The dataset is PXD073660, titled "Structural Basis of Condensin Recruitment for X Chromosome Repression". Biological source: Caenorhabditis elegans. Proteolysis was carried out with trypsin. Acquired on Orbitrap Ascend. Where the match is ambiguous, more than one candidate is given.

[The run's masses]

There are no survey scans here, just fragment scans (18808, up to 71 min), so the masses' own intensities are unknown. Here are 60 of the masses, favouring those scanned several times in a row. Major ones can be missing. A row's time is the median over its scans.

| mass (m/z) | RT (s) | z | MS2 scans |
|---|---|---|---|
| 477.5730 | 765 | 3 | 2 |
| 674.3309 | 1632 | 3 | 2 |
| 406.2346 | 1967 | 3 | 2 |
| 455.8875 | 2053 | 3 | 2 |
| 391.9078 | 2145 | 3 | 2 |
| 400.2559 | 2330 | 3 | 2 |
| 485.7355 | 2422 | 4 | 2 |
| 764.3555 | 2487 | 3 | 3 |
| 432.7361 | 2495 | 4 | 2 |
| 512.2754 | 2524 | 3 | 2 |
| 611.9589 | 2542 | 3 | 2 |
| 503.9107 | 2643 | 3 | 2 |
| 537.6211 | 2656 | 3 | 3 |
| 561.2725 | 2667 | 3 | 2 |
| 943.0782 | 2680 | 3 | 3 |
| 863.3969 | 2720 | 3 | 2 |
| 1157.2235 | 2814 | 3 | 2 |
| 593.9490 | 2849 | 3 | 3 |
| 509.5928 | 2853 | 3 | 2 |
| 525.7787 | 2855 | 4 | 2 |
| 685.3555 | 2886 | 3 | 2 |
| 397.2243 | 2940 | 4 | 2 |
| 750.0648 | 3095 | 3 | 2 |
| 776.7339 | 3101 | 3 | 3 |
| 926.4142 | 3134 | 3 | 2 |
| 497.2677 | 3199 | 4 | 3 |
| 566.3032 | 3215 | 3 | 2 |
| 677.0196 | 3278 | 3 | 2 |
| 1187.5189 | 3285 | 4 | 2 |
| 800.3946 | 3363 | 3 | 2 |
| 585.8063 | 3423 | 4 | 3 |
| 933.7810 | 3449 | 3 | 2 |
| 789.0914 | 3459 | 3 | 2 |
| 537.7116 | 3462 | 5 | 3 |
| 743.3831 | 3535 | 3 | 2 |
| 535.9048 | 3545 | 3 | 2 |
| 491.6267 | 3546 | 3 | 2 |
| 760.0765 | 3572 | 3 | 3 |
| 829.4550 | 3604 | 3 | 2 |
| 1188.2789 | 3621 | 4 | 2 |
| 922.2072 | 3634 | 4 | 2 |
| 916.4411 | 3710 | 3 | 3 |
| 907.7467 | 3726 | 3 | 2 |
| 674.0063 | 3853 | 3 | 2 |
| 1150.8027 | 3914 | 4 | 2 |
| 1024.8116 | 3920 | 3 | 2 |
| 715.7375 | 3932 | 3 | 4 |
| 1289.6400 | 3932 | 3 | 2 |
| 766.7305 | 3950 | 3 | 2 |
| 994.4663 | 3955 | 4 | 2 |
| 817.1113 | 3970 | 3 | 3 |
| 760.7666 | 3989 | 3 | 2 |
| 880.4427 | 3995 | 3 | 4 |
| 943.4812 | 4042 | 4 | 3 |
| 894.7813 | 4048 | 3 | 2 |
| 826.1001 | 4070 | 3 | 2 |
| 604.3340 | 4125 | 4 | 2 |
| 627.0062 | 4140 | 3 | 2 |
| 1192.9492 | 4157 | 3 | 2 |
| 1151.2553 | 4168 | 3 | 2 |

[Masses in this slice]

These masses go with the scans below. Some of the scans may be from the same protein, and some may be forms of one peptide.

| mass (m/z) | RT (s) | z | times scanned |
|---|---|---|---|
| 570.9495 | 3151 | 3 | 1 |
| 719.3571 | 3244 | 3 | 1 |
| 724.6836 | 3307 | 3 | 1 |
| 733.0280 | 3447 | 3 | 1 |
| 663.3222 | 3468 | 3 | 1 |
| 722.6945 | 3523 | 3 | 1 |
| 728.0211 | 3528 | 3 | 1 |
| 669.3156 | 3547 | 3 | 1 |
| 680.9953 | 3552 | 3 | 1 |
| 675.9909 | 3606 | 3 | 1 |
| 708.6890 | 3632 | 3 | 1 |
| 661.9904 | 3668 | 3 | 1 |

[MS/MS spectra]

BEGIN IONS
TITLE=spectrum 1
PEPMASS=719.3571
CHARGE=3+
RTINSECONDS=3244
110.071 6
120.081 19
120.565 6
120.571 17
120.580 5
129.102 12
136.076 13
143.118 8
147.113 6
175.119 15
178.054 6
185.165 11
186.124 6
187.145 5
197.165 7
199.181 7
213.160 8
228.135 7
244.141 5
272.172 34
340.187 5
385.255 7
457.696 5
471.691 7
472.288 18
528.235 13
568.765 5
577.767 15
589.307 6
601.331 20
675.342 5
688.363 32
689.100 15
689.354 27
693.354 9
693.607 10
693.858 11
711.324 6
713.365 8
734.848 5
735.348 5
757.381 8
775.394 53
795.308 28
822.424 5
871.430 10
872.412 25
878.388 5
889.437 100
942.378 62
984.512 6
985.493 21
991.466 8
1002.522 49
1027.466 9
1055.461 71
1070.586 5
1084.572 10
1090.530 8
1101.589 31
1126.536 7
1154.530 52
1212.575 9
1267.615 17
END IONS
ID: RSW(ox)M(ox)SDFIVLNSSESLPR
Probability: 0.40
From: Condensin complex subunit dpy-26 (dpy-26, G5EGE9), if the peptide is right
Interpreted peaks: y1 175.119, y2 272.172, y3 385.255, y4 472.288, y5 601.331, y6 688.363, y7 775.394, y8 889.437, y9 1002.522, y10 1101.589, b2 244.141, b6 795.308, b7 942.378, b7^2 471.691, b8 1055.461, b8^2 528.235, b9 1154.530, b9^2 577.767, b10 1267.615, b12^2 734.848, b17^2 991.466, y4-NH3^2 228.135, y7-H2O 757.381, y8-H2O 871.430, y8-NH3 872.412, y9-H2O 984.512, y9-NH3 985.493, y10-NH3 1084.572, b9-CH4SO 1090.530, b9-H2O^2 568.765, a8 1027.466, a9 1126.536, int. IV-CO 185.165, int. IV 213.160, F immonium 120.081, b12^2 isotope 735.348

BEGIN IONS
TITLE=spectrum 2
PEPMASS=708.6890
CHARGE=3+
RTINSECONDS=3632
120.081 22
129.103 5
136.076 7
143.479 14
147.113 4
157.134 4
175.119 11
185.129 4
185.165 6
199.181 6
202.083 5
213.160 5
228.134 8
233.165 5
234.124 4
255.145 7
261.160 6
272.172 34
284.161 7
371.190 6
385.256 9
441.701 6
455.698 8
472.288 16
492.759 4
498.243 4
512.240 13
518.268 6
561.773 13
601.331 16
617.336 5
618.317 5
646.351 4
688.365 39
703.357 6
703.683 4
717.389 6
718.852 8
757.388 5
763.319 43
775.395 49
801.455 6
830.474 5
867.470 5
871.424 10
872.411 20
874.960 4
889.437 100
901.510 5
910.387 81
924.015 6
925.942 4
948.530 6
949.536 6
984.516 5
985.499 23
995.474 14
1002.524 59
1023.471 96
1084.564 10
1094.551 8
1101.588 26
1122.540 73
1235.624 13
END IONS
ID: RSWMSDFIVLNSSESLPR
Probability: 0.99
From: Condensin complex subunit dpy-26 (dpy-26, G5EGE9)
Interpreted peaks: y1 175.119, y2 272.172, y3 385.256, y4 472.288, y5 601.331, y6 688.365, y7 775.395, y8 889.437, y9 1002.524, y10 1101.588, b6 763.319, b7 910.387, b7^2 455.698, b8 1023.471, b8^2 512.240, b9 1122.540, b9^2 561.773, b10 1235.624, b10^2 618.317, b12^2 718.852, y2-NH3 255.145, y4-NH3^2 228.134, y7-H2O 757.388, y8-H2O 871.424, y8-NH3 872.411, y9-H2O 984.516, y9-NH3 985.499, y9-H2O^2 492.759, y10-NH3 1084.564, a8 995.474, a9 1094.551, int. IV-CO 185.165, int. NS 202.083, int. IV 213.160, int. FI-CO 233.165, int. FI 261.160, F immonium 120.081

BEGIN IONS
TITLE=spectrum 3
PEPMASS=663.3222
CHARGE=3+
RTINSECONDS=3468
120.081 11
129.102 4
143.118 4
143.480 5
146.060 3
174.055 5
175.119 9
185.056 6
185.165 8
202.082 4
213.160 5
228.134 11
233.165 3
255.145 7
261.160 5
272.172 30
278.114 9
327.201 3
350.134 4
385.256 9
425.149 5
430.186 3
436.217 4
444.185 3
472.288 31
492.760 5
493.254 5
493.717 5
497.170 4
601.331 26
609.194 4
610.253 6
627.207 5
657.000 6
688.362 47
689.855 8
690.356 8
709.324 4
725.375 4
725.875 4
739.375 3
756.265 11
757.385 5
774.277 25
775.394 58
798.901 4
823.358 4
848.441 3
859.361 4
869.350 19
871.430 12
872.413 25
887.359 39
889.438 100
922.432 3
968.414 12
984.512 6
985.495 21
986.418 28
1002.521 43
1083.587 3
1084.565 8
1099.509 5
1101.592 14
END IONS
Relative to scan 2, this peptide measures about 136.10 Da lighter. The peaks in common include scan 2's y3, y4, y5, y6, y7, y8, y9 and y10. Moved by the same mass: that scan's b6 to 627.207 (b5 here), b7 to 774.277 (b6 here), b8 to 887.359 (b7 here), b10 to 1099.509 (b9 here).
ID: SW(kyn)M(ox)SDFIVLNSSESLPR
Probability: 0.90
From: Condensin complex subunit dpy-26 (dpy-26, G5EGE9)
Interpreted peaks: y1 175.119, y2 272.172, y3 385.256, y4 472.288, y5 601.331, y6 688.362, y7 775.394, y8 889.438, y9 1002.521, y10 1101.592, b2 278.114, b3 425.149, b5 627.207, b6 774.277, b7 887.359, b9 1099.509, y2-NH3 255.145, y4-NH3^2 228.134, y7-H2O 757.385, y8-H2O 871.430, y8-NH3 872.413, y8-H2O^2 436.217, y9-H2O 984.512, y9-NH3 985.495, y9-H2O^2 492.760, y9-NH3^2 493.254, y10-H2O 1083.587, y10-NH3 1084.565, b5-H2O 609.194, b6-H2O 756.265, b7-CH4SO 823.358, b7-H2O 869.350, b8-CH4SO 922.432, b8-H2O 968.414, a7 859.361, int. IV-CO 185.165, int. NS 202.082, int. IV 213.160, int. FI-CO 233.165, int. FI 261.160, int. VLN 327.201, int. SDF 350.134, int. M(ox)SDF 497.170, F immonium 120.081

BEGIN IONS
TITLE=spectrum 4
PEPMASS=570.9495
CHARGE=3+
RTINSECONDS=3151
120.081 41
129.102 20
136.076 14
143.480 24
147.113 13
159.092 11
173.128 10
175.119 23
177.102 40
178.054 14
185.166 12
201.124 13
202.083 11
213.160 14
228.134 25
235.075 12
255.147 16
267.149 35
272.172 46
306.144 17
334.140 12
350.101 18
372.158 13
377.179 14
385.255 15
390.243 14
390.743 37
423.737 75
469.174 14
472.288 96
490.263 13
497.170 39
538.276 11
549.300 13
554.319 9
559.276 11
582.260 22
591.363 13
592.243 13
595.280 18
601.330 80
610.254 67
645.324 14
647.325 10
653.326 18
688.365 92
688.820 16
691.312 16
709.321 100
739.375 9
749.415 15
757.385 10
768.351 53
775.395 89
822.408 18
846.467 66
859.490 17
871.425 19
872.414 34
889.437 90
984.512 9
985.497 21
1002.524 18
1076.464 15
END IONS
Compared with scan 3, this peptide measures about 277.12 Da lighter. Recurring here: scan 3's y2, y3, y4, y5, y6, y7, y8 and y9. Shifted by that mass: that scan's b6 to 497.170 (b4 here), b7 to 610.254 (b5 here), b9 to 822.408 (b7 here).
ID: M(ox)SDFIVLNSSESLPR
Probability: 0.99
From: Condensin complex subunit dpy-26 (dpy-26, G5EGE9)
Interpreted peaks: y1 175.119, y2 272.172, y3 385.255, y4 472.288, y5 601.330, y6 688.365, y7 775.395, y8 889.437, y9 1002.524, b2 235.075, b3 350.101, b4 497.170, b5 610.254, b6 709.321, b7 822.408, y2-NH3 255.147, y4-NH3^2 228.134, y7-H2O 757.385, y8-H2O 871.425, y8-NH3 872.414, y9-H2O 984.512, y9-NH3 985.497, b5-H2O 592.243, b6-CH4SO 645.324, b6-H2O 691.312, a4 469.174, a5 582.260, int. SL-CO 173.128, int. IV-CO 185.166, int. SL 201.124, int. NS 202.083, int. IV 213.160, F immonium 120.081

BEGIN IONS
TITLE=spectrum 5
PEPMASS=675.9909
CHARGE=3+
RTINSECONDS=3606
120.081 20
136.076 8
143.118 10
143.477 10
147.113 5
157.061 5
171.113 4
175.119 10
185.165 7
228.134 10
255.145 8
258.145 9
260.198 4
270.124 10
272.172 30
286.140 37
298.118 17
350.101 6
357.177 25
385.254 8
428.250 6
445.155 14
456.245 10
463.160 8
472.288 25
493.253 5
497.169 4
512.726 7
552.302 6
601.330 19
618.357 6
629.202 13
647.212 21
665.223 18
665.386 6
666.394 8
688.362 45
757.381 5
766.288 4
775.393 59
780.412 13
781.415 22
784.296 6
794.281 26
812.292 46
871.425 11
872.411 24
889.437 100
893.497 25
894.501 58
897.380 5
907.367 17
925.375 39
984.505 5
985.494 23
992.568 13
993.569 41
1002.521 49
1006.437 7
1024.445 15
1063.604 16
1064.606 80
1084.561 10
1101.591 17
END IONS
Against scan 3, the neutral mass is about 38.01 Da heavier. The peaks in common include that scan's y3, y4, y5, y6, y7, y8, y9 and y10. Shifted by that mass: that scan's b3 to 463.160, b5 to 665.223, b6 to 812.292, b7 to 925.375.
ID: (ac)-SWM(ox)SDFIVLNSSESLPR
Probability: 0.70
From: Condensin complex subunit dpy-26 (dpy-26, G5EGE9), if the peptide is right
Interpreted peaks: y1 175.119, y2 272.172, y3 385.254, y4 472.288, y5 601.330, y6 688.362, y7 775.393, y8 889.437, y9 1002.521, y10 1101.591, b3 463.160, b5 665.223, b6 812.292, b7 925.375, b8 1024.445, y2-NH3 255.145, y4-NH3^2 228.134, y7-H2O 757.381, y8-H2O 871.425, y8-NH3 872.411, y9-H2O 984.505, y9-NH3 985.494, y9-NH3^2 493.253, y10-NH3 1084.561, b2-H2O 298.118, b3-H2O 445.155, b5-H2O 647.212, b6-H2O 794.281, b7-H2O 907.367, b8-H2O 1006.437, a6 784.296, a7 897.380, int. M(ox)SD 350.101, int. M(ox)SDF 497.169, F immonium 120.081

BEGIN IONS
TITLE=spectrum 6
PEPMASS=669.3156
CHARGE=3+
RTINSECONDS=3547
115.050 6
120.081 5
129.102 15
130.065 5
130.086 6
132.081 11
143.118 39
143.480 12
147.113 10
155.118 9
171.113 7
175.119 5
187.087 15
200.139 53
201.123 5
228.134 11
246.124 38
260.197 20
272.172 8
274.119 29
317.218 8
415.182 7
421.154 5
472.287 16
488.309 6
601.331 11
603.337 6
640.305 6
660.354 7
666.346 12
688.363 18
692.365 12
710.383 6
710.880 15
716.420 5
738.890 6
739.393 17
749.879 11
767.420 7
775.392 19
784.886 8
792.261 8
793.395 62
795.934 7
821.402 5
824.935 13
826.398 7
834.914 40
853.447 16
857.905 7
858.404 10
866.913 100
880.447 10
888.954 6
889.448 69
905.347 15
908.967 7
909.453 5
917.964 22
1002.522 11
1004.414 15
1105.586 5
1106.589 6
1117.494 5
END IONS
Against scan 3, this peptide measures about 17.98 Da heavier. The peaks in common include that scan's y1, y2, y4, y5, y6, y7 and y9. Moved by the same mass: scan 3's b6 to 792.261, b7 to 905.347, b9 to 1117.494.
ID: SWM(ox)SDFIVLNSSESLPR plus a sodium ion in place of a proton (+21.982 Da), site not determined
Probability: 0.90
From: Condensin complex subunit dpy-26 (dpy-26, G5EGE9)
Interpreted peaks: y1 175.119, y2 272.172, y4 472.287, y5 601.331, y6 688.363, y7 775.392, y9 1002.522, y13^2 749.879, y14^2 793.395, y15^2 866.913, y16^3 640.305, b2 274.119, b3 421.154, b6 792.261, b7 905.347, b8 1004.414, b9 1117.494, y4-NH3^2 228.134, y14-NH3^2 784.886, y15-CH4SO^2 834.914, y15-H2O^2 857.905, y15-NH3^2 858.404, a2 246.124, int. SL 201.123, F immonium 120.081

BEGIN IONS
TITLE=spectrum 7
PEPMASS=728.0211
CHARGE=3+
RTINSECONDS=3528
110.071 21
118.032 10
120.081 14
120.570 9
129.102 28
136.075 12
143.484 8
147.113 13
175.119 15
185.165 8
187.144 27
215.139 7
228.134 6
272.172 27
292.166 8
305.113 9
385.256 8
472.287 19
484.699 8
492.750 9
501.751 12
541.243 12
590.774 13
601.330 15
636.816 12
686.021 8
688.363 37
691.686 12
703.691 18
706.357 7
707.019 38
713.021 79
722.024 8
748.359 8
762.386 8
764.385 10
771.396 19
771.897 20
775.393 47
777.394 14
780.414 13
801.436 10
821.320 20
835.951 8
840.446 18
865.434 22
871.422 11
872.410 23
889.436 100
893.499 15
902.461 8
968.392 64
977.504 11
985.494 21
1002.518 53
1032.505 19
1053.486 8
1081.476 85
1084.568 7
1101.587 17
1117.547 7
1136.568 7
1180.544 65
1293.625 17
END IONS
ID: (ac)-RSWM(ox)SDFIVLNSSESLPR
Probability: 0.45
From: Condensin complex subunit dpy-26 (dpy-26, G5EGE9), if the peptide is right
Interpreted peaks: y1 175.119, y2 272.172, y3 385.256, y4 472.287, y5 601.330, y6 688.363, y7 775.393, y8 889.436, y9 1002.518, y10 1101.587, b6 821.320, b7 968.392, b7^2 484.699, b8 1081.476, b8^2 541.243, b9 1180.544, b9^2 590.774, b10 1293.625, y4-NH3^2 228.134, y5-H2O^2 292.166, y8-H2O 871.422, y8-NH3 872.410, y9-NH3 985.494, y10-NH3 1084.568, a8 1053.486, precursor-H2O^3 722.024, F immonium 120.081

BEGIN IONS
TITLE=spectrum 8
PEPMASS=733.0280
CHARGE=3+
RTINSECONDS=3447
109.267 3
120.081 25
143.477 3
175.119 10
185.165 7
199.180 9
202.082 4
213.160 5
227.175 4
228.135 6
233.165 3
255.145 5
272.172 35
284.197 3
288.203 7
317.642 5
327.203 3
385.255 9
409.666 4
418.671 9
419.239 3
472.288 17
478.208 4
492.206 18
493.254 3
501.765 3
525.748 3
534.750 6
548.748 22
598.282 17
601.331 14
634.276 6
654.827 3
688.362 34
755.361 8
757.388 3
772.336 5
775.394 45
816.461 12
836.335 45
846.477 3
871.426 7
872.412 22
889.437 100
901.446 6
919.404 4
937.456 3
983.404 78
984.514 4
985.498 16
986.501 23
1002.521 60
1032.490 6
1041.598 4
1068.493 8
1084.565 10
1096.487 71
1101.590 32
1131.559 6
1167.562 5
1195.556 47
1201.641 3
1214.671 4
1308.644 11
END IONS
ID: (cam)-RSWM(ox)SDFIVLNSSESLPR
Probability: 0.50
From: Condensin complex subunit dpy-26 (dpy-26, G5EGE9), if the peptide is right
Interpreted peaks: y1 175.119, y2 272.172, y3 385.255, y4 472.288, y5 601.331, y6 688.362, y7 775.394, y8 889.437, y9 1002.521, y9^2 501.765, y10 1101.590, y11 1214.671, b4 634.276, b4^2 317.642, b6 836.335, b6^2 418.671, b7 983.404, b7^2 492.206, b8 1096.487, b8^2 548.748, b9 1195.556, b9^2 598.282, b10 1308.644, b10^2 654.827, b12^2 755.361, y2-NH3 255.145, y4-NH3^2 228.135, y7-H2O 757.388, y8-H2O 871.426, y8-NH3 872.412, y9-H2O 984.514, y9-NH3 985.498, y9-NH3^2 493.254, y10-NH3 1084.565, b6-CH4SO 772.336, b6-H2O^2 409.666, b7-CH4SO 919.404, b8-CH4SO 1032.490, b9-CH4SO 1131.559, a8 1068.493, a9 1167.562, int. IV-CO 185.165, int. NS 202.082, int. IV 213.160, int. VLN 327.203, F immonium 120.081

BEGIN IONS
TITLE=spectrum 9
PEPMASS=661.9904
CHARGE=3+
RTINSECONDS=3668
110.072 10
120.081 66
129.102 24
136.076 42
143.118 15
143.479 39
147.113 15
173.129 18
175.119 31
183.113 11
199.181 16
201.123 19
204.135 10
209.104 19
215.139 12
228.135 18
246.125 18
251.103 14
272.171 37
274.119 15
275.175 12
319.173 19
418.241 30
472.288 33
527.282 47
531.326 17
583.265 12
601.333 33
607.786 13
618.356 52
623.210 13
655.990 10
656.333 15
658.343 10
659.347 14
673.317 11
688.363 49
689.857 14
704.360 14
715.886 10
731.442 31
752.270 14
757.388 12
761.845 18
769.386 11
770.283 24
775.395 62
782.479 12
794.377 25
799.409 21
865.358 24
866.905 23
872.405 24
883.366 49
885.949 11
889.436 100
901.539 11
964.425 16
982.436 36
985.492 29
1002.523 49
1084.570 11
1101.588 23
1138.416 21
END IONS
Against scan 3, this peptide measures about 4.00 Da lighter. The peaks in common include scan 3's y2, y4, y5, y6, y7, y8, y9 and y10. Moved by the same mass: scan 3's b2 to 274.119, b5 to 623.210, b6 to 770.283, b7 to 883.366.
ID: SWM(ox)SDFIVLNSSESLPR
Probability: 0.99
From: Condensin complex subunit dpy-26 (dpy-26, G5EGE9)
Interpreted peaks: y1 175.119, y2 272.171, y4 472.288, y5 601.333, y6 688.363, y7 775.395, y8 889.436, y9 1002.523, y10 1101.588, b2 274.119, b5 623.210, b6 770.283, b7 883.366, b8 982.436, y4-NH3^2 228.135, y7-H2O 757.388, y8-NH3 872.405, y9-NH3 985.492, y10-NH3 1084.570, b6-H2O 752.270, b7-H2O 865.358, b8-H2O 964.425, a2 246.125, precursor-H2O^3 655.990, int. SL-CO 173.129, int. SL-H2O 183.113, int. SL 201.123, F immonium 120.081

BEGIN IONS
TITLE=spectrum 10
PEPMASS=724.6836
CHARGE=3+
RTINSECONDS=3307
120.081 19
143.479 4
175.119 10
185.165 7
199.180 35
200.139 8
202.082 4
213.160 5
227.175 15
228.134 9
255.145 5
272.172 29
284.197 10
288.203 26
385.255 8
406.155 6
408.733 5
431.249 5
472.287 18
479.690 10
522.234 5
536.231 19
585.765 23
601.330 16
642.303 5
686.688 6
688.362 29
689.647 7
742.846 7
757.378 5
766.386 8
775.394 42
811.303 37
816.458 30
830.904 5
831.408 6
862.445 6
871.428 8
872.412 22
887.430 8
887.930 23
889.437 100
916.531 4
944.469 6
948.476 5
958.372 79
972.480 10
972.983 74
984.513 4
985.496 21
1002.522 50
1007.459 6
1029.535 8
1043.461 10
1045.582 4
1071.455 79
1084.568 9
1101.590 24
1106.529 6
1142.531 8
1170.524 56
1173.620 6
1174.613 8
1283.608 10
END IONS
Compared with scan 2, the neutral mass is about 47.98 Da heavier. Shared peaks include scan 2's y3, y4, y5, y6, y7, y8, y9 and y10. Shifted by that mass, divided by the ion's charge: scan 2's b6 to 811.303, b7 to 958.372, b7^2 to 479.690, b8 to 1071.455, b8^2 to 536.231.
ID: RSW(diox)M(ox)SDFIVLNSSESLPR
Probability: 0.80
From: Condensin complex subunit dpy-26 (dpy-26, G5EGE9), if the peptide is right
Interpreted peaks: y1 175.119, y2 272.172, y3 385.255, y4 472.287, y5 601.330, y6 688.362, y7 775.394, y8 889.437, y9 1002.522, y10 1101.590, b6 811.303, b6^2 406.155, b7 958.372, b7^2 479.690, b8 1071.455, b8^2 536.231, b9 1170.524, b9^2 585.765, b10 1283.608, b10^2 642.303, b12^2 742.846, y2-NH3 255.145, y4-NH3^2 228.134, y7-H2O 757.378, y8-H2O 871.428, y8-NH3 872.412, y9-H2O 984.513, y9-NH3 985.496, y10-NH3 1084.568, b8-CH4SO 1007.459, b9-CH4SO 1106.529, a8 1043.461, a9 1142.531, int. IV-CO 185.165, int. NS 202.082, int. IV 213.160, F immonium 120.081

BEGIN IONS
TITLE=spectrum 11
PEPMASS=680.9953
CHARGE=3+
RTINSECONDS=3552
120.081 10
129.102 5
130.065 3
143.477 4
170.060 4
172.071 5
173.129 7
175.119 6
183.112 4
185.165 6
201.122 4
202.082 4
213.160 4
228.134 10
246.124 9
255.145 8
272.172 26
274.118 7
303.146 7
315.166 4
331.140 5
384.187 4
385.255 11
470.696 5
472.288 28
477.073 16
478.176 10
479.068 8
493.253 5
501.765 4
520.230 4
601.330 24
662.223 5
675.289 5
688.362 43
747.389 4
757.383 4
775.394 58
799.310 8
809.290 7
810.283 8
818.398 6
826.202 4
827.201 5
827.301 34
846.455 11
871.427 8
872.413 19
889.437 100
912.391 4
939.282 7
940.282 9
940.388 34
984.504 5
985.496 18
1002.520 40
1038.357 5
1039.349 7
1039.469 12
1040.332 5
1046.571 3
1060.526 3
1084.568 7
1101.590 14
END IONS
ID: (cam)-SWM(ox)SDFIVLNSSESLPR
Probability: 0.40
Next best: SWM(ox)SD(cam)FIVLNSSESLPR (0.10)
From: Condensin complex subunit dpy-26 (dpy-26, G5EGE9), if the peptide is right
Interpreted peaks (top candidate): y1 175.119, y2 272.172, y3 385.255, y4 472.288, y5 601.330, y6 688.362, y7 775.394, y8 889.437, y9 1002.520, y9^2 501.765, y10 1101.590, b2 331.140, b3 478.176, b6 827.301, b7 940.388, y2-NH3 255.145, y4-NH3^2 228.134, y7-H2O 757.383, y8-H2O 871.427, y8-NH3 872.413, y9-H2O 984.504, y9-NH3 985.496, y9-NH3^2 493.253, y10-NH3 1084.568, b5-H2O 662.223, b6-H2O 809.290, a2 303.146, a6 799.310, a7 912.391, int. SL-CO 173.129, int. SL-H2O 183.112, int. IV-CO 185.165, int. SL 201.122, int. NS 202.082, int. IV 213.160, int. LNS 315.166, F immonium 120.081

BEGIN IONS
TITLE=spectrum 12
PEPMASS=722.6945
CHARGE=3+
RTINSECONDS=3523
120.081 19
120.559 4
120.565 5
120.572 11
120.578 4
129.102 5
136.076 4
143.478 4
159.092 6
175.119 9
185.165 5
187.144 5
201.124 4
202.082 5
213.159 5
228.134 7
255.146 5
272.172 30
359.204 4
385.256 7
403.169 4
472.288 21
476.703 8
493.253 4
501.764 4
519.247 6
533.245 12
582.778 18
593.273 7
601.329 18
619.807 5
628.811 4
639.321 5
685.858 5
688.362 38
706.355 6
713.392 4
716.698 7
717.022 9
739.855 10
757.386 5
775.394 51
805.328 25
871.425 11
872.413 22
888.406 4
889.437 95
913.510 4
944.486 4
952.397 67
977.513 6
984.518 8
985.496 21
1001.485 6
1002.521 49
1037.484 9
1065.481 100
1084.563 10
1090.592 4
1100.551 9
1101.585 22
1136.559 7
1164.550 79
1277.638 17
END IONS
ID: (+26)-RSWM(ox)SDFIVLNSSESLPR
Probability: 0.25
From: Condensin complex subunit dpy-26 (dpy-26, G5EGE9), if the peptide is right
Interpreted peaks: y1 175.119, y2 272.172, y3 385.256, y4 472.288, y5 601.329, y6 688.362, y7 775.394, y8 889.437, y9 1002.521, y9^2 501.764, y10 1101.585, b6 805.328, b6^2 403.169, b7 952.397, b7^2 476.703, b8 1065.481, b8^2 533.245, b9 1164.550, b9^2 582.778, b10 1277.638, b10^2 639.321, b12^2 739.855, y2-NH3 255.146, y4-NH3^2 228.134, y7-H2O 757.386, y8-H2O 871.425, y8-NH3 872.413, y9-H2O 984.518, y9-NH3 985.496, y9-NH3^2 493.253, y10-NH3 1084.563, b7-CH4SO 888.406, b8-CH4SO 1001.485, b9-CH4SO 1100.551, a8 1037.484, a9 1136.559, precursor-NH3^3 717.022, int. IV-CO 185.165, int. SL 201.124, int. NS 202.082, int. IV 213.159, F immonium 120.081, W immonium 159.092

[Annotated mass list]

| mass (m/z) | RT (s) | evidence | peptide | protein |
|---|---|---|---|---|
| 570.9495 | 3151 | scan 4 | M(ox)SDFIVLNSSESLPR | dpy-26 |
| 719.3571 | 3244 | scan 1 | RSW(ox)M(ox)SDFIVLNSSESLPR (only a guess) | dpy-26, if the peptide is right |
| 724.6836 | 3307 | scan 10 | RSW(diox)M(ox)SDFIVLNSSESLPR (uncertain) | dpy-26, if the peptide is right |
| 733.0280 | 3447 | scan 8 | (cam)-RSWM(ox)SDFIVLNSSESLPR (only a guess) | dpy-26, if the peptide is right |
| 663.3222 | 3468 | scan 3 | SW(kyn)M(ox)SDFIVLNSSESLPR | dpy-26 |
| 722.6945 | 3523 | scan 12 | (+26)-RSWM(ox)SDFIVLNSSESLPR (only a guess) | dpy-26, if the peptide is right |
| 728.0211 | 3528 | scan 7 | (ac)-RSWM(ox)SDFIVLNSSESLPR (only a guess) | dpy-26, if the peptide is right |
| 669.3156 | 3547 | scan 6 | SWM(ox)SDFIVLNSSESLPR plus a sodium ion in place of a proton (+21.982 Da), site not determined | dpy-26 |
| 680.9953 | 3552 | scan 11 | (cam)-SWM(ox)SDFIVLNSSESLPR (only a guess) | dpy-26, if the peptide is right |
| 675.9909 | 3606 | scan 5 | (ac)-SWM(ox)SDFIVLNSSESLPR (uncertain) | dpy-26, if the peptide is right |
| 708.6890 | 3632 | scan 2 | RSWMSDFIVLNSSESLPR | dpy-26 |
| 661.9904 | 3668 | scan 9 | SWM(ox)SDFIVLNSSESLPR | dpy-26 |

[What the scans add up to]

- Scans 2, 3, 4, 6 and 9: 3 peptides of Condensin complex subunit dpy-26 (dpy-26, G5EGE9). These scans cover residues 1174-1191 of its 1263 residues. Scans 1, 5, 7, 8, 10, 11 and 12 may belong here too.